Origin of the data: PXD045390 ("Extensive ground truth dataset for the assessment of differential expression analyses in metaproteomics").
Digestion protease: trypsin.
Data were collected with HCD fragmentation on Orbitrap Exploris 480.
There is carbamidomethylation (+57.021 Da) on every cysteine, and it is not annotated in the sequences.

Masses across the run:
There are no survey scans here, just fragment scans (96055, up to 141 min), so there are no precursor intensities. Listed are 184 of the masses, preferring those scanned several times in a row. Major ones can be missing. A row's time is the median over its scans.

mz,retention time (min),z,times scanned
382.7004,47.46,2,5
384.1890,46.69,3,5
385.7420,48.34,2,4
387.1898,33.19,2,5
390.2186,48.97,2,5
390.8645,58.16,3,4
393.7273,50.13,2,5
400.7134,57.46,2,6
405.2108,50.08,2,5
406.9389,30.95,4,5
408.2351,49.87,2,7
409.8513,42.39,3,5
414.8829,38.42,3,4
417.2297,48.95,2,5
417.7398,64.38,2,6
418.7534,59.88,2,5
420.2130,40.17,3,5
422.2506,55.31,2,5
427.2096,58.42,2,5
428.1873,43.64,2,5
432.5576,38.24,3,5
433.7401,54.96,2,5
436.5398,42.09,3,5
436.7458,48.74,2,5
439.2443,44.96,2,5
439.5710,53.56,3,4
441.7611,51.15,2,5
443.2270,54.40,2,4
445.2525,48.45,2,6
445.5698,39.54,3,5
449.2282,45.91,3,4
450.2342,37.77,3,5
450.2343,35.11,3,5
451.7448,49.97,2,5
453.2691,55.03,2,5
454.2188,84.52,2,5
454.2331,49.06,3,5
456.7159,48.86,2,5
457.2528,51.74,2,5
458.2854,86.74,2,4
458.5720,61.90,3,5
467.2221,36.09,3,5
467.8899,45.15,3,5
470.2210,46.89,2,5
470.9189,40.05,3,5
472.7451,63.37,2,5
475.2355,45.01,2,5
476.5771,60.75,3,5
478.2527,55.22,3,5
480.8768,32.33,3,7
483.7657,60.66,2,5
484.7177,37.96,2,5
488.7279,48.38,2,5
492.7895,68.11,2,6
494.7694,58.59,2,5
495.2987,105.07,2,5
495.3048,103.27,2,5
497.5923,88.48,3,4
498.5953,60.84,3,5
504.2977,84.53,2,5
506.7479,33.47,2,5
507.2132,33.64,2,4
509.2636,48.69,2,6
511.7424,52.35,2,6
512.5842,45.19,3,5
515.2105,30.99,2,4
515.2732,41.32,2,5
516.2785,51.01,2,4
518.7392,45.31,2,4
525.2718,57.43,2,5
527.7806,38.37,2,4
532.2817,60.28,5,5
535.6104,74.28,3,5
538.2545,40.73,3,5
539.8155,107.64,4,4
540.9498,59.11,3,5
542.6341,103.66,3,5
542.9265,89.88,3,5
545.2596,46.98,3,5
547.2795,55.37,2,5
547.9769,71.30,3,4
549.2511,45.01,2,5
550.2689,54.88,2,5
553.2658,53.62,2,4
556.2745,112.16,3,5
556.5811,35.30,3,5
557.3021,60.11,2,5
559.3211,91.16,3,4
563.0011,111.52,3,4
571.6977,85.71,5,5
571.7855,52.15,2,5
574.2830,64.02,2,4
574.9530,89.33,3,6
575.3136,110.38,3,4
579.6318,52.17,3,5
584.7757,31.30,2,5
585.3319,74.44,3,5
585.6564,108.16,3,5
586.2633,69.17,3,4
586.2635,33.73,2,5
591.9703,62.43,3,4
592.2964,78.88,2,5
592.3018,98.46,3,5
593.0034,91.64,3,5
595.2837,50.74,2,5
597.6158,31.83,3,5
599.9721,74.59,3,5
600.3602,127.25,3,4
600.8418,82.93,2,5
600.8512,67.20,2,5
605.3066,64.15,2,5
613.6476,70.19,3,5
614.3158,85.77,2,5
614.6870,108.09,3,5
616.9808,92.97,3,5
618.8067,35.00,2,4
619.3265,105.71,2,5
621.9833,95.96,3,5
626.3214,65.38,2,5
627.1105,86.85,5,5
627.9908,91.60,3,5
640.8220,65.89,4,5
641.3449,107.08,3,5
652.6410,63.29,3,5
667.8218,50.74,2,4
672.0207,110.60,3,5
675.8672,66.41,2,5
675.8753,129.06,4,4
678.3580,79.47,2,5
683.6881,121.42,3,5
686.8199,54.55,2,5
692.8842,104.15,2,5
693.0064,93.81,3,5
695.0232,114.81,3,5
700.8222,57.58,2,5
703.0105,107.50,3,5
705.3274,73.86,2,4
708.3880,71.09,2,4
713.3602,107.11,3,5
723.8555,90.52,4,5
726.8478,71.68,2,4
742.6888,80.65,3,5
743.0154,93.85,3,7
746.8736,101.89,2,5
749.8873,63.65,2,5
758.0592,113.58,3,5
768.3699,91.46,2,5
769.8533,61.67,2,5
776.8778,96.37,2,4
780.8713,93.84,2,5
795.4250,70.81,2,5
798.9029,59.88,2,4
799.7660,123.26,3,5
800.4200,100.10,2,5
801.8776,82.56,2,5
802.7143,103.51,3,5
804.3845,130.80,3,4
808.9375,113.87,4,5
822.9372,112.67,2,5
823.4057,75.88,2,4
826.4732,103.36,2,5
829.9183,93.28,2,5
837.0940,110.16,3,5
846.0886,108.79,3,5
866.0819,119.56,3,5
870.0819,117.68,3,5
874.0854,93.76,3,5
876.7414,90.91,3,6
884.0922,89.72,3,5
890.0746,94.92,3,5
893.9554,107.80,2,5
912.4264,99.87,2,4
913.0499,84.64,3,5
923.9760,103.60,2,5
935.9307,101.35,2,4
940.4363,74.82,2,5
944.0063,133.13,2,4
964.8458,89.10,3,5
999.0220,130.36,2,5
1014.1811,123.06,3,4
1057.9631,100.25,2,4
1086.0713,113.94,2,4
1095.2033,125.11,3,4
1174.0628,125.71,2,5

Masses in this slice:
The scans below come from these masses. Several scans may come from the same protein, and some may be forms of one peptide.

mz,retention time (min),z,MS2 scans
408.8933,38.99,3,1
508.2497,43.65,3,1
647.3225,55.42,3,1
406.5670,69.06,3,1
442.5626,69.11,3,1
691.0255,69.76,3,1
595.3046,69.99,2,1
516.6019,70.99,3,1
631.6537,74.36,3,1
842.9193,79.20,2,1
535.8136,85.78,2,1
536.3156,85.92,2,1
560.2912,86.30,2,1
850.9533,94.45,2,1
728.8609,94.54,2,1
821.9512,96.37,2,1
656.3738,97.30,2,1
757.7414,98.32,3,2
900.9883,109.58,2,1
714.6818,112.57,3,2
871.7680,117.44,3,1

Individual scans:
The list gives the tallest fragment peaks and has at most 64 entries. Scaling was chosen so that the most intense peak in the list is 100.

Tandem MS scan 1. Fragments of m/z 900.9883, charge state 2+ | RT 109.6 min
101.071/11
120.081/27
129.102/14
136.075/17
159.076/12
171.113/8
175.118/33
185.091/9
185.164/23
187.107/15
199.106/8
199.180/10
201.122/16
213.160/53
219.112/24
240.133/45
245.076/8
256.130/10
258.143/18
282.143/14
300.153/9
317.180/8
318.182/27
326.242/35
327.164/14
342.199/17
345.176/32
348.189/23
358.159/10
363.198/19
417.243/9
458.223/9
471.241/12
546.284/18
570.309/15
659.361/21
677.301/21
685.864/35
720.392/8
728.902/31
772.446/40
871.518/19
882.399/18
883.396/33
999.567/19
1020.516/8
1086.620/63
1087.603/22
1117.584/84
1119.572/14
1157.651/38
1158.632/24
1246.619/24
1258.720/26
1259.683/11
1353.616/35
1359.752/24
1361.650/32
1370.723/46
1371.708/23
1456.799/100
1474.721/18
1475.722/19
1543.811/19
Marked peaks:
175.12	y1 +R
417.24	y3 +LE
546.28	y4 +E
659.36	y5 +I
772.45	y6 +L
871.52	y7 +V
999.57	y8 +Q
1086.62	y9 +S
1157.65	y10 +A
1258.72	y11 +T
1359.75	y12 +T
1456.80	y13 +P
728.90	y13 2+
1543.81	y14 +S
159.08	b2 +AS
258.14	b3 +V
345.18	b4 +S
720.39	y13-NH3 2+
240.13	b3-H2O
327.16	b4-H2O
317.18	a4
282.14	int(PTT-H2O)
300.15	int(PTT)
326.24	int(VLI)
458.22	int(PTTAS)
101.07	imm(Q)
ID: ASVSPTTASQVLIELER
Confidence: 99%
From: Uncharacterized protein (pRL100076, Q1M860, Rhizobium johnstonii)

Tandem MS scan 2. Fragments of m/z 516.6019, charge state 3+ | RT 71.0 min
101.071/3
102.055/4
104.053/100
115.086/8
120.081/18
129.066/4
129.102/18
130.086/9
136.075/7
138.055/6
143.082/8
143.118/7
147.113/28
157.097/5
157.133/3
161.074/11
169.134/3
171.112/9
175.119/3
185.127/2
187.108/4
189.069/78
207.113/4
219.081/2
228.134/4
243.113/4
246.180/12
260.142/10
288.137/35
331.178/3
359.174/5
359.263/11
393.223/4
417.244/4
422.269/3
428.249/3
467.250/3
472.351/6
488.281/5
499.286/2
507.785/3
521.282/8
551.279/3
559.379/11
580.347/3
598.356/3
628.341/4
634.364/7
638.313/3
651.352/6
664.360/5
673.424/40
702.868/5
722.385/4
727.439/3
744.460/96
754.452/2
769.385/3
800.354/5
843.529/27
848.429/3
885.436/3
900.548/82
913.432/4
Marked peaks:
175.12	y1 +R
393.22	y3 +AF
521.28	y4 +Q
634.36	y5 +L
702.87	y11 2+
143.08	b2 +AA
800.35	b7
913.43	b8 +I
115.09	a2
885.44	a8
101.07	imm(Q)
102.06	imm(E)
120.08	imm(F)
ID: AAEERDQILQAFR selected as M+1
Confidence: 55%
From: GntR family transcriptional regulator (pRL90193, Q1M931, Rhizobium johnstonii), if the peptide is right

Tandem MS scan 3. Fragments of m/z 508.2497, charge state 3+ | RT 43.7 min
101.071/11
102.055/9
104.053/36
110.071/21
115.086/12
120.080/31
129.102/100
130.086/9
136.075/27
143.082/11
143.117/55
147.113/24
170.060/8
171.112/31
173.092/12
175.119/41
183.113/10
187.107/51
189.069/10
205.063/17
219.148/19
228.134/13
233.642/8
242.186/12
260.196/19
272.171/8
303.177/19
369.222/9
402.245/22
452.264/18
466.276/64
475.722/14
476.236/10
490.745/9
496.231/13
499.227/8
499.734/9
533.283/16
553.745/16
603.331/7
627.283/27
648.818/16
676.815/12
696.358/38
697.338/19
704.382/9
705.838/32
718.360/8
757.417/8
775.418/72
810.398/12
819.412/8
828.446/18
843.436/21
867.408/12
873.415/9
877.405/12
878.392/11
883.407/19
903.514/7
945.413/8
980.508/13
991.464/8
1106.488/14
Marked peaks:
175.12	y1 +R
603.33	y4 +YHK
718.36	y5 +D
991.46	y8 +GSE
496.23	y8 2+
1106.49	y9 +D
553.75	y9 2+
627.28	y10 2+ +F
676.82	y11 2+ +V
171.11	b2 +AV
143.12	a2
242.19	a3
102.06	imm(E)
110.07	imm(H)
120.08	imm(F)
136.08	imm(Y)
ID: AVVFDGSEDYHKR
Confidence: 98%
From: Dihydroxy-acid dehydratase (ilvD4, Q1MCR8, Rhizobium johnstonii)

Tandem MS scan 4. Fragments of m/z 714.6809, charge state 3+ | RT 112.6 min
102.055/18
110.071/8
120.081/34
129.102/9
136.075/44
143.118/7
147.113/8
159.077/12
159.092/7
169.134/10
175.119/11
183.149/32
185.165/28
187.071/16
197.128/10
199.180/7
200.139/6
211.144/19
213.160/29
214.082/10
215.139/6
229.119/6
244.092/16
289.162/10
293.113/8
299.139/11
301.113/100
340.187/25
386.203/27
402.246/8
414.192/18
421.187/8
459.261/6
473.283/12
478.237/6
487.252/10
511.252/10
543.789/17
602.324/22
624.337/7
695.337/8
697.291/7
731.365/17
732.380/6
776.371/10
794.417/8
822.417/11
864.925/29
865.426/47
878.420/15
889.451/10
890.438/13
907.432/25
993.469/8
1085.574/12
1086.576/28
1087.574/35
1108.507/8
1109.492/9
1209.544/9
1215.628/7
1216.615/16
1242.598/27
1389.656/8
Marked peaks:
147.11	y1 +K
421.19	y3 +NC
697.29	y5 +FE
907.43	y7 +PI
1242.60	y10 +PTH
1389.66	y11 +F
695.34	y11 2+
864.93	y14 2+ +PIE
187.07	b2 +DA
244.09	b3 +G
301.11	b4 +G
414.19	b5 +I
511.25	b6 +P
624.34	b7 +I
129.10	y1-H2O
159.08	a2
386.20	a5
340.19	int(PIE)
487.25	int(PIEF)
102.06	imm(E)
110.07	imm(H)
120.08	imm(F)
865.43	y14 2+ M+1
ID: DAGGIPIEFPTHPIFENCK
Confidence: 99%
From: Dihydroxy-acid dehydratase (ilvD4, Q1MCR8, Rhizobium johnstonii)
Probable co-eluting peptide: QEALSLYETDDFEEALNR, charge 3, m/z 715.00; its peaks: y1 175.12, y2 289.16, y3 402.25, y4 473.28, y5 602.32, y6 731.37, y8 993.47, y10 1209.54

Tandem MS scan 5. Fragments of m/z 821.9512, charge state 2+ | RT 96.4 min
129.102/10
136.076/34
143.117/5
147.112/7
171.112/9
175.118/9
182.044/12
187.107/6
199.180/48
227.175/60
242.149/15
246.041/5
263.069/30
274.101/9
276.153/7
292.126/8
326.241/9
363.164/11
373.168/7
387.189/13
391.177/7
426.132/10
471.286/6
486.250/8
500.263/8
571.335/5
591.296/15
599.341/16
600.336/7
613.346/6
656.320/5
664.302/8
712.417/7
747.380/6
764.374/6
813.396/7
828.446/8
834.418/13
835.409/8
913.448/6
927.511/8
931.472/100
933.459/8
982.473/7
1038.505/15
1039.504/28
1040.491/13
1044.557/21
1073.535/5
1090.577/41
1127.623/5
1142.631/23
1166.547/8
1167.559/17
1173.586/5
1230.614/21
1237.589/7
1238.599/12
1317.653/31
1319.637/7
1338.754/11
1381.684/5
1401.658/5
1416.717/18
Marked peaks:
147.11	y1 +K
276.15	y2 +E
391.18	y3 +D
591.30	y5 +SI
747.38	y7 +GV
834.42	y8 +S
931.47	y9 +P
1044.56	y10 +L
1173.59	y11 +E
1230.61	y12 +G
1317.65	y13 +S
1416.72	y14 +V
227.18	b2 +LI
326.24	b3 +V
599.34	b6 +SGE
712.42	b7 +L
129.10	y1-H2O
373.17	y3-H2O
486.25	y4-H2O
913.45	y9-H2O
199.18	a2
187.11	int(VS)
274.10	int(SGE)
ID: LIVSGELPSGVSIDEK
Confidence: 99%
From: GntR family transcriptional regulator (pRL90193, Q1M931, Rhizobium johnstonii)
Probable co-eluting peptide: IGAYAQGFAVMAEASR, charge 2, m/z 821.41; its peaks: b2 171.11, y1 175.12, b3 242.15, y6 664.30, y10 1038.51, y12 1237.59

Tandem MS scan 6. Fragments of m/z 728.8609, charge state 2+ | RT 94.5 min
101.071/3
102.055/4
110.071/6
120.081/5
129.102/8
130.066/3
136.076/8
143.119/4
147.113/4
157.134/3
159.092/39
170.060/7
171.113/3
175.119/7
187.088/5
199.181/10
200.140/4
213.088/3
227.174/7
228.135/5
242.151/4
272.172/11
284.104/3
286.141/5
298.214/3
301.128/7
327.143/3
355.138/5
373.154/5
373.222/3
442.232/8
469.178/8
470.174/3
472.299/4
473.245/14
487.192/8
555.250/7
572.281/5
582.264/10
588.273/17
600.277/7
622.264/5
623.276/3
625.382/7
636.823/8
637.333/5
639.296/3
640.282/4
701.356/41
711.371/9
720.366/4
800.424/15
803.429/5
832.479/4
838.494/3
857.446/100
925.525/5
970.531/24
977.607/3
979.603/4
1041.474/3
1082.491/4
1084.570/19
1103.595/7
Marked peaks:
175.12	y1 +R
272.17	y2 +P
473.25	y4 +SN
588.27	y5 +D
701.36	y6 +I
800.42	y7 +V
857.45	y8 +G
970.53	y9 +L
1084.57	y10 +N
373.15	b3 +EGW
487.19	b4 +N
600.28	b5 +L
355.14	b3-H2O
469.18	b4-H2O
582.26	b5-H2O
102.06	a1
572.28	a5
143.12	int(LG-CO)
171.11	int(LG)
200.14	int(NL-CO)
228.14	int(NL)
301.13	int(WN)
159.09	imm(W)
ID: EGWNLGVIDSNPR
Confidence: 99%
From: Uncharacterized protein (pRL100076, Q1M860, Rhizobium johnstonii)

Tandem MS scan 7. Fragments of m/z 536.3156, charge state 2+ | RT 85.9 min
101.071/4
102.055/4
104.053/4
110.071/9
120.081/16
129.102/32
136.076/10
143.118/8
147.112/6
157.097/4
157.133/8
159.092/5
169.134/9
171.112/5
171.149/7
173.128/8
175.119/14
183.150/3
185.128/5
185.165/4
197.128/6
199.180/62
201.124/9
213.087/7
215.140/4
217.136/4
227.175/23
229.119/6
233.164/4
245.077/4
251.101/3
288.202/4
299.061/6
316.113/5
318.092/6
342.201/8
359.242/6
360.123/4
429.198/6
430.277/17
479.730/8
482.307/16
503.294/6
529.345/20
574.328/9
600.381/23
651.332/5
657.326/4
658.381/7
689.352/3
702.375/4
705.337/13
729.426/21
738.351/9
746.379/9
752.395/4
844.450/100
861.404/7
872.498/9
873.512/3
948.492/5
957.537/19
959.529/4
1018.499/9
Marked peaks:
175.12	y1 +R
288.20	y2 +L
359.24	y3 +A
430.28	y4 +A
529.35	y5 +V
600.38	y6 +A
729.43	y7 +E
844.45	y8 +D
957.54	y9 +L
227.18	b2 +IL
342.20	b3 +D
199.18	a2
143.12	int(AV-CO)
157.13	int(AL-CO)
171.11	int(AV)
185.13	int(AL)
201.12	int(LD-CO)
229.12	int(LD)
245.08	int(DE)
316.11	int(DEA)
429.20	int(LDEA)
102.06	imm(E)
ID: ILDEAVAALR selected as M+1
Confidence: 99%
From: GntR family transcriptional regulator (pRL90193, Q1M931, Rhizobium johnstonii)

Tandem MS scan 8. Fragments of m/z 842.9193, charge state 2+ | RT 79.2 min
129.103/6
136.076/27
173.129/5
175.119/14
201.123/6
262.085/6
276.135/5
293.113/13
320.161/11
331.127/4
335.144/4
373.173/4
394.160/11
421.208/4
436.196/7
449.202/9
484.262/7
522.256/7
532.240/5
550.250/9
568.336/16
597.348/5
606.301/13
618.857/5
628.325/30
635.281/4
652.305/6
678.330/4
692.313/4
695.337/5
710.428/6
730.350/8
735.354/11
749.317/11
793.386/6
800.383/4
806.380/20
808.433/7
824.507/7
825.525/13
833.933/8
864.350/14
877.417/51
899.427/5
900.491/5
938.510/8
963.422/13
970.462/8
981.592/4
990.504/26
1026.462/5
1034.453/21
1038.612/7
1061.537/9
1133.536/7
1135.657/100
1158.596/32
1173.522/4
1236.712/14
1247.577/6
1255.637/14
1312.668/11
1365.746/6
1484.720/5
Marked peaks:
175.12	y1 +R
335.14	y2 +C
436.20	y3 +T
606.30	y5 +GL
735.35	y6 +E
806.38	y7 +A
877.42	y8 +A
990.50	y9 +I
1061.54	y10 +A
1158.60	y11 +P
1255.64	y12 +P
628.33	y12 2+
1312.67	y13 +G
1484.72	y15 +GD
793.39	y16 2+ +T
201.12	b2 +VT
373.17	b4 +GD
695.34	b8
173.13	a2
331.13	int(TGDG)
ID: VTGDGPPAIAAEGLTCR
Confidence: 99%
From: Transmembrane ABC transporter (pRL90044, Q1M8L2, Rhizobium johnstonii)
Probable co-eluting peptide: GVYETPGGTILLTAHR, charge 2, m/z 842.96; its peaks: b3 320.16, b4 449.20, y4 484.26, b5 550.25, y5 597.35, y6 710.43, y11 1135.66, y12 1236.71, y13 1365.75

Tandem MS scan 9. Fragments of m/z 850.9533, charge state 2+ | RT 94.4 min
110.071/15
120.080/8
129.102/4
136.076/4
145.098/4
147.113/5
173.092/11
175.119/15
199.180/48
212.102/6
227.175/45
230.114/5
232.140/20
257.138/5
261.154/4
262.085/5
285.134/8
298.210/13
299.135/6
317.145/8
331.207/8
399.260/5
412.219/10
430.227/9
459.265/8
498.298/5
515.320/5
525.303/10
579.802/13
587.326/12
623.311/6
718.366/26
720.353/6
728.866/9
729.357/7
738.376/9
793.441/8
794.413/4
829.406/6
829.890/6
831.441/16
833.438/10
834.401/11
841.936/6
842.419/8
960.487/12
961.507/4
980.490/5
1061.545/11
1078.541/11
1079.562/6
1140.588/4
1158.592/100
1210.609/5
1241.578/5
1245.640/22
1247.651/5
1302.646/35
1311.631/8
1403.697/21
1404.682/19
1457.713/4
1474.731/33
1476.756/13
Marked peaks:
175.12	y1 +R
232.14	y2 +G
331.21	y3 +V
459.27	y4 +Q
587.33	y5 +Q
718.37	y6 +M
831.44	y7 +I
960.49	y8 +E
1061.55	y9 +T
1158.59	y10 +P
579.80	y10 2+
1245.64	y11 +S
623.31	y11 2+
1302.65	y12 +G
1403.70	y13 +T
1474.73	y14 +A
794.41	y15 2+ +I
227.18	b2 +LI
298.21	b3 +A
399.26	b4 +T
1140.59	y10-H2O
1457.71	y14-NH3
728.87	y14-H2O 2+
729.36	y14-NH3 2+
525.30	b6-H2O
199.18	a2
841.94	precursor-H2O 2+
145.10	int(AT-CO)
173.09	int(AT)
212.10	int(ATG-H2O)
230.11	int(ATG)
317.15	int(ATGS)
ID: LIATGSPTEIMQQVGR
Confidence: 99%
From: Transmembrane ABC transporter (pRL90044, Q1M8L2, Rhizobium johnstonii)

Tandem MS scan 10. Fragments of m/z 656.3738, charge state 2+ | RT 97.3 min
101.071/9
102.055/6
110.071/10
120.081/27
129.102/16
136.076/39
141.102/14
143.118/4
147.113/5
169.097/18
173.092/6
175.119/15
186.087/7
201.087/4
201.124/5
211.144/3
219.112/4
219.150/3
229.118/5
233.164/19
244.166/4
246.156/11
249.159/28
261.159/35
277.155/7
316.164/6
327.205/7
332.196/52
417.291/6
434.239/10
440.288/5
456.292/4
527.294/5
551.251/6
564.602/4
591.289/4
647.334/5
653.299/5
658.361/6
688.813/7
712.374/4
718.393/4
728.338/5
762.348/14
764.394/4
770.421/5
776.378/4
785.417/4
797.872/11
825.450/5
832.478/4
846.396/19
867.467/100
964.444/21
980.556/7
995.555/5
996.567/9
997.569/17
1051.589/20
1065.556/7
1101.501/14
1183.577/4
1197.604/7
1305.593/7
Marked peaks:
175.12	y1 +R
456.29	y4 +IAP
770.42	y7 +ANE
867.47	y8 +P
434.24	y8 2+
980.56	y9 +L
1051.59	y10 +A
261.16	b2 +LF
332.20	b3 +A
233.16	a2
102.06	imm(E)
120.08	imm(F)
ID: LFALPANEIAPR
Confidence: 99%
From: Transmembrane ABC transporter (pRL90044, Q1M8L2, Rhizobium johnstonii)
Probable co-eluting peptide: IYPAFAGFHGMEETIER, charge 3, m/z 656.65; its peaks: b2 277.16, y5 647.33, y6 776.38, y8 964.44, y9 1101.50, y11 1305.59

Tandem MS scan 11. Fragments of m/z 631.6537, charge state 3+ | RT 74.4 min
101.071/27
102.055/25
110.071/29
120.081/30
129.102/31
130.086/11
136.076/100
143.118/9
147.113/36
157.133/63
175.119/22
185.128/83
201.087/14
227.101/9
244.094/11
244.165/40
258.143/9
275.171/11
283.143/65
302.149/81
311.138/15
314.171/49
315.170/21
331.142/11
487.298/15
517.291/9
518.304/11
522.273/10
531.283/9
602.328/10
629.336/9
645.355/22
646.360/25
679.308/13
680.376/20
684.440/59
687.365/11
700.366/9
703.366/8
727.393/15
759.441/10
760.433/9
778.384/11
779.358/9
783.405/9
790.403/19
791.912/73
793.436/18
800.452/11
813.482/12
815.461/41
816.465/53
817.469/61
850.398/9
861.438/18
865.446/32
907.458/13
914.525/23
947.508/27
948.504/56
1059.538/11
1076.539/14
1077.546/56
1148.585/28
Marked peaks:
175.12	y1 +R
487.30	y4 +ALQ
602.33	y5 +D
703.37	y6 +T
790.40	y7 +S
861.44	y8 +A
727.39	y13 2+
791.91	y14 2+ +E
865.45	y15 2+ +F
311.14	b2 +YF
783.41	y14-NH3 2+
283.14	a2
101.07	imm(Q)
102.06	imm(E)
120.08	imm(F)
136.08	imm(Y)
ID: YFEERPPIASTDALQR
Confidence: 99%
From: Transmembrane ABC transporter (pRL90044, Q1M8L2, Rhizobium johnstonii)

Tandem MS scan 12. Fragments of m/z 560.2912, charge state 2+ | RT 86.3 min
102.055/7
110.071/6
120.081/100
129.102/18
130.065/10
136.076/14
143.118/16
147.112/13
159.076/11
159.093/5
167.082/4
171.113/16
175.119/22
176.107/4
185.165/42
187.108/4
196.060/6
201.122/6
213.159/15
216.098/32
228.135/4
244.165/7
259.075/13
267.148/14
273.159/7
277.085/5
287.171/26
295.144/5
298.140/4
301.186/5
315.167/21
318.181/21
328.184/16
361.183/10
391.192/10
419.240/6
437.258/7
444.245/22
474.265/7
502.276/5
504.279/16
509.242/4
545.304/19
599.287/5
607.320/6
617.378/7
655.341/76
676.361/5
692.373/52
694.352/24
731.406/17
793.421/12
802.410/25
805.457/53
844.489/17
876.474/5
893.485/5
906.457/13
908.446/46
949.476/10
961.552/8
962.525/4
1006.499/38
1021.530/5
Marked peaks:
147.11	y1 +K
444.25	y4 +PAE
655.34	y6 +PN
802.41	y7 +F
949.48	y8 +F
1006.50	y9 +G
171.11	b2 +IG
318.18	b3 +F
129.10	y1-H2O
143.12	a2
298.14	int(PAE)
102.06	imm(E)
120.08	imm(F)
ID: IGFFPNPAEK
Confidence: 85%
From: Solute-binding component of ABC transporter (RL2895, Q1MF89, Rhizobium johnstonii)
Probable co-eluting peptide: TGGVIFAIGER, charge 2, m/z 560.31; its peaks: b2 159.08, y1 175.12, b3 216.10, b4 315.17, y3 361.18, y4 474.27, y5 545.30, y6 692.37, y7 805.46, y9 961.55

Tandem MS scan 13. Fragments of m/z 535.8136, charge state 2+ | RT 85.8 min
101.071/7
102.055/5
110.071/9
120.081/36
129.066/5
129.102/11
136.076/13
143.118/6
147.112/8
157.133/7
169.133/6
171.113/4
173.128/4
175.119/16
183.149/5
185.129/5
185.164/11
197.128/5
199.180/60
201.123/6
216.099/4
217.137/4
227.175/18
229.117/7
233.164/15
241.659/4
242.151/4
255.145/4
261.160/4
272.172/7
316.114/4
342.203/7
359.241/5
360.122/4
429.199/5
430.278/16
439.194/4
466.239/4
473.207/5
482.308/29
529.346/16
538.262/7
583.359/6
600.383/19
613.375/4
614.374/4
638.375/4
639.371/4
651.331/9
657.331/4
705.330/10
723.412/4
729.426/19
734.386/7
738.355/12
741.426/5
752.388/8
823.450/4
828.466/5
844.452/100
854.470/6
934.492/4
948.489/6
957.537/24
Marked peaks:
175.12	y1 +R
359.24	y3 +AL
430.28	y4 +A
529.35	y5 +V
600.38	y6 +A
729.43	y7 +E
844.45	y8 +D
957.54	y9 +L
227.18	b2 +IL
342.20	b3 +D
583.36	y6-NH3
199.18	a2
143.12	int(AV-CO)
157.13	int(AL-CO)
171.11	int(AV)
185.13	int(AL)
201.12	int(LD-CO)
229.12	int(LD)
242.15	int(AVA)
316.11	int(DEA)
429.20	int(LDEA)
102.06	imm(E)
ID: ILDEAVAALR
Confidence: 99%
From: GntR family transcriptional regulator (pRL90193, Q1M931, Rhizobium johnstonii)
Probable co-eluting peptide: SDVHVLTLSATPIPR, charge 3, m/z 535.97; its peaks: y2 272.17, b4 439.19, y4 482.31, b5 538.26, y7 741.43

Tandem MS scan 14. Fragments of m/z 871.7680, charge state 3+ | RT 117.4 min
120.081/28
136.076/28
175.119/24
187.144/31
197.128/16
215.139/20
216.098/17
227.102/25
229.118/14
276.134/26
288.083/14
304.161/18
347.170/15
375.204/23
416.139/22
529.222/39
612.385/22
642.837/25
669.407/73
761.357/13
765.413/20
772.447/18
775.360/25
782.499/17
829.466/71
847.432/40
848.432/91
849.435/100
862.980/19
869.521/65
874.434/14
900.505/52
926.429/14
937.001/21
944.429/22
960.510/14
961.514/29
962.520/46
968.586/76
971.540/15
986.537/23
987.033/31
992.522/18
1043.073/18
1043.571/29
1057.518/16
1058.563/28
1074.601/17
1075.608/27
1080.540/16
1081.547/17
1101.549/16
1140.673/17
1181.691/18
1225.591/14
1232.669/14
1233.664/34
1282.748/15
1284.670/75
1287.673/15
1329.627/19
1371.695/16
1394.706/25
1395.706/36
Marked peaks:
175.12	y1 +R
772.45	y7
829.47	y8 +G
900.51	y9 +A
971.54	y10 +A
1058.56	y11 +S
1284.67	y13 +PE
642.84	y13 2+
1371.70	y14 +S
216.10	b2 +QS
944.43	b10
1057.52	b11 +L
1329.63	b14 +NAS
926.43	b10-H2O
ID: QSGTADSPSILNASPESAAGGGLAWLR
Confidence: 90%
From: Dihydroxy-acid dehydratase (ilvD4, Q1MCR8, Rhizobium johnstonii)
Probable co-eluting peptide: DIMTTNVVSIGPAVGIR, charge 2, m/z 871.98; its peaks: b2 229.12, y6 612.39, y7 669.41, b7 775.36, y9 869.52, b8 874.43, y10 968.59, y12 1181.69, y13 1282.75

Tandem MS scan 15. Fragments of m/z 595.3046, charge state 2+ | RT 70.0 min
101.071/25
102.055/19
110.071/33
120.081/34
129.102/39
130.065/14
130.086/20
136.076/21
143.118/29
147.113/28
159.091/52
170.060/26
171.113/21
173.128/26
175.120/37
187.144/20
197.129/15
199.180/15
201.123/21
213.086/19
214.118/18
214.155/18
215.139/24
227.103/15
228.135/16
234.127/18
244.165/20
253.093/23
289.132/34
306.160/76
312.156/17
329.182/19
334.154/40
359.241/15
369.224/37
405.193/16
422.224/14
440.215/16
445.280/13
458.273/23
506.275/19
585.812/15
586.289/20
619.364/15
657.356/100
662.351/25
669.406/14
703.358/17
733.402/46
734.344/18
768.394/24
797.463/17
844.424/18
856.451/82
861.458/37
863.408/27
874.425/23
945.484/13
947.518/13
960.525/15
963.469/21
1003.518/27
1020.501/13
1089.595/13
Marked peaks:
147.11	y1 +K
445.28	y4 +VQA
657.36	y6 +PD
329.18	y6 2+
856.45	y8 +AQ
1003.52	y9 +F
334.15	b2 +WF
405.19	b3 +A
129.10	y1-H2O
130.09	y1-NH3
201.12	y2-NH3
768.39	y7-NH3
306.16	a2
312.16	int(PDV)
440.22	int(QPDV)
101.07	imm(Q)
120.08	imm(F)
159.09	imm(W)
ID: WFAQPDVQAK
Confidence: 99%
From: Solute-binding component of ABC transporter (RL2895, Q1MF89, Rhizobium johnstonii)

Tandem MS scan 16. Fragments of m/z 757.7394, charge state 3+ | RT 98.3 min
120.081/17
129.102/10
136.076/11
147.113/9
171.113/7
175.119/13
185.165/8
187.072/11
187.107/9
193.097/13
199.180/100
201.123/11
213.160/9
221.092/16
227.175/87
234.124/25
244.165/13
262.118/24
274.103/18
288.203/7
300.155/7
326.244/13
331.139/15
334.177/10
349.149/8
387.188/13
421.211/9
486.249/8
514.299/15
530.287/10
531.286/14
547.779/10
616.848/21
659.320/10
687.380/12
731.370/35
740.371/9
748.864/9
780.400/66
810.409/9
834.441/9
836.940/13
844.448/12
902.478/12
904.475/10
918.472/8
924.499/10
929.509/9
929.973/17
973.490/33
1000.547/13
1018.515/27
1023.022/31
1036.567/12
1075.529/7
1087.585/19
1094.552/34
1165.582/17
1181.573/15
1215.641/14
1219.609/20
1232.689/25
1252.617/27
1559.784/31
Relative to scan 5, this peptide measures about 628.31 Da heavier. Shared peaks include that scan's b2 and b3. Moved by the same mass: scan 5's y2 to 904.48 (y7 here), y5 to 1219.61 (y10 here), y9 to 1559.78 (y14 here).
Marked peaks:
175.12	y1 +R
904.48	y7
1219.61	y10 +SID
1559.78	y14
780.40	y14 2+
836.94	y15 2+ +L
929.97	y17 2+ +GE
973.49	y18 2+ +S
1023.02	y19 2+ +V
227.18	b2 +LI
326.24	b3 +V
199.18	a2
274.10	int(SGE)
300.16	int(GEL)
387.19	int(EKE)
ID: LIVSGELPSGVSIDEKELTER
Confidence: 90%
From: GntR family transcriptional regulator (pRL90193, Q1M931, Rhizobium johnstonii)

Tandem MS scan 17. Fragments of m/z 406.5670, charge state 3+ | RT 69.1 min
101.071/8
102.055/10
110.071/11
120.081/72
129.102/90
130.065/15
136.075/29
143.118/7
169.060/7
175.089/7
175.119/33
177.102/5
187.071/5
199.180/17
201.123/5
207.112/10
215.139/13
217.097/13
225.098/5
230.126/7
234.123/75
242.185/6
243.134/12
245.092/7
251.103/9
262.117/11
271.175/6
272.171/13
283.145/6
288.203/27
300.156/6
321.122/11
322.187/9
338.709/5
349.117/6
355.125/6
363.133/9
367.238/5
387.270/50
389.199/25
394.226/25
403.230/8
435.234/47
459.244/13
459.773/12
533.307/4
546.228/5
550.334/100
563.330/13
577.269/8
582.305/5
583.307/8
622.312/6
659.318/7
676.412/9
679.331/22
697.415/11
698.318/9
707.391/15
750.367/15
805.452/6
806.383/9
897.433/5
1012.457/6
Marked peaks:
175.12	y1 +R
435.23	y3 +PY
563.33	y4 +K
676.41	y5 +I
338.71	y5 2+
805.45	y6 +E
403.23	y6 2+
459.77	y7 2+ +I
187.07	b2 +EG
300.16	b3 +L
394.23	y6-H2O 2+
169.06	b2-H2O
102.06	a1
136.08	imm(Y)
ID: EGLIEIKPYR
Confidence: 99%
From: GntR family transcriptional regulator (pRL90193, Q1M931, Rhizobium johnstonii)
Probable co-eluting peptide: LLKEQDFAGYHFR, charge 4, m/z 406.71; its peaks: y2 322.19, y3 459.24, y4 622.31, y5 679.33, y6 750.37, y7 897.43, y8 1012.46

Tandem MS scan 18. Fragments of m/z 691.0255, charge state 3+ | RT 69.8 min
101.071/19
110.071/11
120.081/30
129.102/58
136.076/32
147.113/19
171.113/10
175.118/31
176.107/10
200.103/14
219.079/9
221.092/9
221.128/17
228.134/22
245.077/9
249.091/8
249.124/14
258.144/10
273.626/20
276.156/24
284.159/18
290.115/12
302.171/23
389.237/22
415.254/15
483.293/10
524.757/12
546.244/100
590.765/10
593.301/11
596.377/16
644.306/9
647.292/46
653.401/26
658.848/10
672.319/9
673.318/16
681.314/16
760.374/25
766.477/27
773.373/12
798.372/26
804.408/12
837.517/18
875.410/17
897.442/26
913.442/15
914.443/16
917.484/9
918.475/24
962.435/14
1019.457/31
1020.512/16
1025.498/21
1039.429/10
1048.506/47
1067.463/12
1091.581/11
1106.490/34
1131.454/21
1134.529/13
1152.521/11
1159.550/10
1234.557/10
Marked peaks:
175.12	y1 +R
546.24	y4 +PCN
273.63	y4 2+
647.29	y5 +T
760.37	y6 +L
875.41	y7 +D
962.44	y8 +S
1019.46	y9 +G
1106.49	y10 +S
1234.56	y11 +Q
483.29	b5
596.38	b6 +I
653.40	b7 +G
766.48	b8 +I
837.52	b9 +A
101.07	imm(Q)
ID: SGKPIIGIAQSGSDLTPCNR
Confidence: 99%
From: Dihydroxy-acid dehydratase (ilvD4, Q1MCR8, Rhizobium johnstonii)
Probable co-eluting peptide: TDRPSSPGVQPSDGVGVFDR, charge 3, m/z 691.67; its peaks: y5 593.30, b8 798.37, b9 897.44, b10 1025.50, y10 1048.51

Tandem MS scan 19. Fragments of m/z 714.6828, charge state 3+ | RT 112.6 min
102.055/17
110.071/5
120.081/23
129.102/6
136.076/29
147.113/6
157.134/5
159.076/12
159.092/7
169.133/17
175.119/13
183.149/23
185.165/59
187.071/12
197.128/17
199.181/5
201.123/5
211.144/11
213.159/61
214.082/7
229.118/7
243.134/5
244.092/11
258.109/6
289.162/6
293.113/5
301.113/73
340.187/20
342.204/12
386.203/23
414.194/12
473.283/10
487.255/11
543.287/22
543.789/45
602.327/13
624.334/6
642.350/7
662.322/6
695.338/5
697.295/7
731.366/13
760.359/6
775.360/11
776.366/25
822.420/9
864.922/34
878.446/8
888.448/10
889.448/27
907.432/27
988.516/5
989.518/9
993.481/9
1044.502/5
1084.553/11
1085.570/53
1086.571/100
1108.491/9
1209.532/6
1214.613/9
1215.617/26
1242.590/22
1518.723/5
Same precursor as scan 4 and at about the same time. The peaks in common include that scan's b5, b7, y1, y5, y7, y10, y11 2+ and y14 2+.
Marked peaks:
147.11	y1 +K
697.30	y5
907.43	y7 +PI
1242.59	y10 +PTH
695.34	y11 2+ +F
864.92	y14 2+ +PIE
187.07	b2 +DA
244.09	b3 +G
301.11	b4 +G
414.19	b5 +I
624.33	b7 +PI
129.10	y1-H2O
159.08	a2
386.20	a5
340.19	int(PIE)
487.26	int(PIEF)
102.06	imm(E)
110.07	imm(H)
120.08	imm(F)
ID: DAGGIPIEFPTHPIFENCK
Confidence: 99%
From: Dihydroxy-acid dehydratase (ilvD4, Q1MCR8, Rhizobium johnstonii)
Probable co-eluting peptide: QEALSLYETDDFEEALNR, charge 3, m/z 715.00; its peaks: y1 175.12, b2 258.11, y2 289.16, y4 473.28, y5 602.33, y6 731.37, y9 1108.49, y10 1209.53

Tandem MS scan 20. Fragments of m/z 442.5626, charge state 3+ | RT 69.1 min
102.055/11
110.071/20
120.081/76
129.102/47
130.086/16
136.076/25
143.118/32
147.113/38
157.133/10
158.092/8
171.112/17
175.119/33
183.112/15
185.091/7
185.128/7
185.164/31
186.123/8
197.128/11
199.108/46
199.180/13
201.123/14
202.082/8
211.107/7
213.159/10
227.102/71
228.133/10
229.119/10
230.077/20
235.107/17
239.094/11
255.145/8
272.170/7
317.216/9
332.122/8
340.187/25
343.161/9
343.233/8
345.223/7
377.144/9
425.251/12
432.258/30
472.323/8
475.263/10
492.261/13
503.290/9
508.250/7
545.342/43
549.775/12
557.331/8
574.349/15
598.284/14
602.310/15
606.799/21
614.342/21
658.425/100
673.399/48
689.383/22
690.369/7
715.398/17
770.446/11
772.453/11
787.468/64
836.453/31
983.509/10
Marked peaks:
147.11	y1 +K
317.22	y3 +GI
574.35	y5 +KE
689.38	y6 +D
836.45	y7 +F
983.51	y8 +F
492.26	y8 2+
549.78	y9 2+ +D
606.80	y10 2+ +N
228.13	b2 +LN
343.16	b3 +D
129.10	y1-H2O
130.09	y1-NH3
557.33	y5-NH3
598.28	y10-NH3 2+
211.11	b2-NH3
377.14	int(NDF)
102.06	imm(E)
120.08	imm(F)
ID: LNDFFDKEGIK
Confidence: 99%
From: Solute-binding component of ABC transporter (RL2895, Q1MF89, Rhizobium johnstonii)

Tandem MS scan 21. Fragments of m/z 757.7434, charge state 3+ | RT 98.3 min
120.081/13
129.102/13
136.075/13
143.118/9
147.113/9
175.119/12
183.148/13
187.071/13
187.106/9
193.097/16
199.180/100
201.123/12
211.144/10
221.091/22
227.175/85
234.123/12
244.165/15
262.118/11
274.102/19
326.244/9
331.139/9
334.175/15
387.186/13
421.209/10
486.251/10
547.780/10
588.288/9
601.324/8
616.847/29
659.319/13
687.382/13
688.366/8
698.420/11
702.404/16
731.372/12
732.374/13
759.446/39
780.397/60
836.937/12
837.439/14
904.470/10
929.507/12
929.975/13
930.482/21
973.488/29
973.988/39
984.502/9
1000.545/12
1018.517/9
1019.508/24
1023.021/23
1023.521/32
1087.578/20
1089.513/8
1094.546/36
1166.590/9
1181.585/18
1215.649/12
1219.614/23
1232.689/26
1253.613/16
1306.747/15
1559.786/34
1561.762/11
Same precursor as scan 16 and at about the same time. Recurring here: scan 16's y7, y10, y14, y14 2+, y15 2+, y17 2+, y18 2+ and y19 2+.
Marked peaks:
175.12	y1 +R
904.47	y7
1019.51	y8 +D
1219.61	y10 +SI
1559.79	y14
780.40	y14 2+
836.94	y15 2+ +L
929.98	y17 2+ +GE
973.49	y18 2+ +S
1023.02	y19 2+ +V
227.18	b2 +LI
326.24	b3 +V
199.18	a2
274.10	int(SGE)
387.19	int(EKE)
486.25	int(IDEK)
837.44	y15 2+ M+1
930.48	y17 2+ M+1
973.99	y18 2+ M+1
1023.52	y19 2+ M+1
ID: LIVSGELPSGVSIDEKELTER
Confidence: 99%
From: GntR family transcriptional regulator (pRL90193, Q1M931, Rhizobium johnstonii)

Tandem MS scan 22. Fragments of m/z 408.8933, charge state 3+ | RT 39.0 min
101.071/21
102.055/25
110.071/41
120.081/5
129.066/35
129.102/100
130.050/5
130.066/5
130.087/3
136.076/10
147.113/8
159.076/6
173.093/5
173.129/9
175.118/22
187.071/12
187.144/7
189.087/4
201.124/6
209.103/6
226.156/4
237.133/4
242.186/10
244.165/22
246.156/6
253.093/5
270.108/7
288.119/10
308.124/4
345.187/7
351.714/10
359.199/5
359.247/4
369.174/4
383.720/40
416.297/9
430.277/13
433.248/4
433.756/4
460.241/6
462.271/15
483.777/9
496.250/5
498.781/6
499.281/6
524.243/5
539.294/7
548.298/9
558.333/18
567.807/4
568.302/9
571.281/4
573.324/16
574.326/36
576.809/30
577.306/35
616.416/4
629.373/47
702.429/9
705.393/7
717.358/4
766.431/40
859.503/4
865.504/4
Marked peaks:
147.11	y1 +K
416.30	y3 +LR
616.42	y5 +SL
859.50	y8 +GGE
498.78	y9 2+ +H
129.10	y1-H2O
130.09	y1-NH3
201.12	a2
102.06	imm(E)
110.07	imm(H)
499.28	y9 2+ M+1
ID: IDHGGESLLRK
Confidence: 90%
From: Uncharacterized protein (pRL100076, Q1M860, Rhizobium johnstonii)

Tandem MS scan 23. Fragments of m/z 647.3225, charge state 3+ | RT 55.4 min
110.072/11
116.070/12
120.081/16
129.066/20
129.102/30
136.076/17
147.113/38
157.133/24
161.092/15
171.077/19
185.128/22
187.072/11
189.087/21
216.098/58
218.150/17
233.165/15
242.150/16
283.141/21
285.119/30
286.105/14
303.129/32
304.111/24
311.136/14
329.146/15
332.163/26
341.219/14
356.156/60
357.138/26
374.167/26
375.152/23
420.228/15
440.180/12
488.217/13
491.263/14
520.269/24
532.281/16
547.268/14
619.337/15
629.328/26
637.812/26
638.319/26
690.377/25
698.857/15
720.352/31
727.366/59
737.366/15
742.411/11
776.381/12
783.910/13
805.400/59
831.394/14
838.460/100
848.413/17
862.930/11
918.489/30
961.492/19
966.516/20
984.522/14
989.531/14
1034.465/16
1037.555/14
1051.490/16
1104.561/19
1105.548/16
Marked peaks:
147.11	y1 +K
218.15	y2 +A
420.23	y4 +AM
491.26	y5 +A
838.46	y8 +PHL
966.52	y9 +Q
1037.56	y10 +A
698.86	y14 2+
727.37	y15 2+ +G
783.91	y16 2+ +I
862.93	y18 2+ +SA
216.10	b2 +TN
303.13	b3 +S
374.17	b4 +A
129.10	y1-H2O
332.16	y3-NH3
285.12	b3-H2O
286.11	b3-NH3
356.16	b4-H2O
357.14	b4-NH3
157.13	int(AI-CO)
185.13	int(AI)
242.15	int(AIG)
110.07	imm(H)
ID: TNSAIGGSTNAQPHLAAMAK
Confidence: 90%
From: Dihydroxy-acid dehydratase (ilvD4, Q1MCR8, Rhizobium johnstonii)
Probable co-eluting peptide: STDALDAVGNTTK, charge 2, m/z 646.82; its peaks: b2 189.09, b3 304.11, b4 375.15, y5 520.27, y6 619.34, y7 690.38, y8 805.40, y9 918.49, y10 989.53

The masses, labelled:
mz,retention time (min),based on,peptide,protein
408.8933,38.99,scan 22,IDHGGESLLRK,Uncharacterized protein (Q1M860)
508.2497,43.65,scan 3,AVVFDGSEDYHKR,ilvD4
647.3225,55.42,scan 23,TNSAIGGSTNAQPHLAAMAK,ilvD4
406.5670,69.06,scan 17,EGLIEIKPYR,GntR family transcriptional regulator (Q1M931)
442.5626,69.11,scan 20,LNDFFDKEGIK,Solute-binding component of ABC transporter (Q1MF89)
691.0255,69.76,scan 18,SGKPIIGIAQSGSDLTPCNR,ilvD4
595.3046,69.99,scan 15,WFAQPDVQAK,Solute-binding component of ABC transporter (Q1MF89)
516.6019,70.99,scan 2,AAEERDQILQAFR selected as M+1 (uncertain),"GntR family transcriptional regulator (Q1M931), if the peptide is right"
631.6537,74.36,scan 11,YFEERPPIASTDALQR,Transmembrane ABC transporter (Q1M8L2)
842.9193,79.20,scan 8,VTGDGPPAIAAEGLTCR,Transmembrane ABC transporter (Q1M8L2)
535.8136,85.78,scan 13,ILDEAVAALR,GntR family transcriptional regulator (Q1M931)
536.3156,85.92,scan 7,ILDEAVAALR selected as M+1,GntR family transcriptional regulator (Q1M931)
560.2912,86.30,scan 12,IGFFPNPAEK,Solute-binding component of ABC transporter (Q1MF89)
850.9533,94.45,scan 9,LIATGSPTEIMQQVGR,Transmembrane ABC transporter (Q1M8L2)
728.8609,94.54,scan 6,EGWNLGVIDSNPR,Uncharacterized protein (Q1M860)
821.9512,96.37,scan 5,LIVSGELPSGVSIDEK,GntR family transcriptional regulator (Q1M931)
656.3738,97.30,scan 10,LFALPANEIAPR,Transmembrane ABC transporter (Q1M8L2)
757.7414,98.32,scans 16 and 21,LIVSGELPSGVSIDEKELTER,GntR family transcriptional regulator (Q1M931)
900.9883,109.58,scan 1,ASVSPTTASQVLIELER,Uncharacterized protein (Q1M860)
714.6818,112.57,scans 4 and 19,DAGGIPIEFPTHPIFENCK,ilvD4
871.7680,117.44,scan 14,QSGTADSPSILNASPESAAGGGLAWLR,ilvD4

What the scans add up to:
- Scans 1, 6 and 22: 3 peptides of Uncharacterized protein (pRL100076, Q1M860, Rhizobium johnstonii). These scans cover residues 174-190, 282-292 and 300-312 of its 360 residues.
- Scans 3, 4, 14, 18, 19 and 23: 5 peptides of Dihydroxy-acid dehydratase (ilvD4, Q1MCR8, Rhizobium johnstonii). These scans cover residues 45-64, 79-97, 272-291, 425-437 and 492-518 of its 594 residues.
- Scans 5, 7, 13, 16, 17 and 21: 4 peptides of GntR family transcriptional regulator (pRL90193, Q1M931, Rhizobium johnstonii). These scans cover residues 20-40, 58-67 and 112-121 of its 221 residues. Scan 2 may belong here too.
- Scans 8, 9, 10 and 11: 4 peptides of Transmembrane ABC transporter (pRL90044, Q1M8L2, Rhizobium johnstonii). These scans cover residues 219-234, 262-278, 369-380 and 606-621 of its 906 residues.
- Scans 12, 15 and 20: 3 peptides of Solute-binding component of ABC transporter (RL2895, Q1MF89, Rhizobium johnstonii). These scans cover residues 105-115, 306-315 and 344-353 of its 441 residues.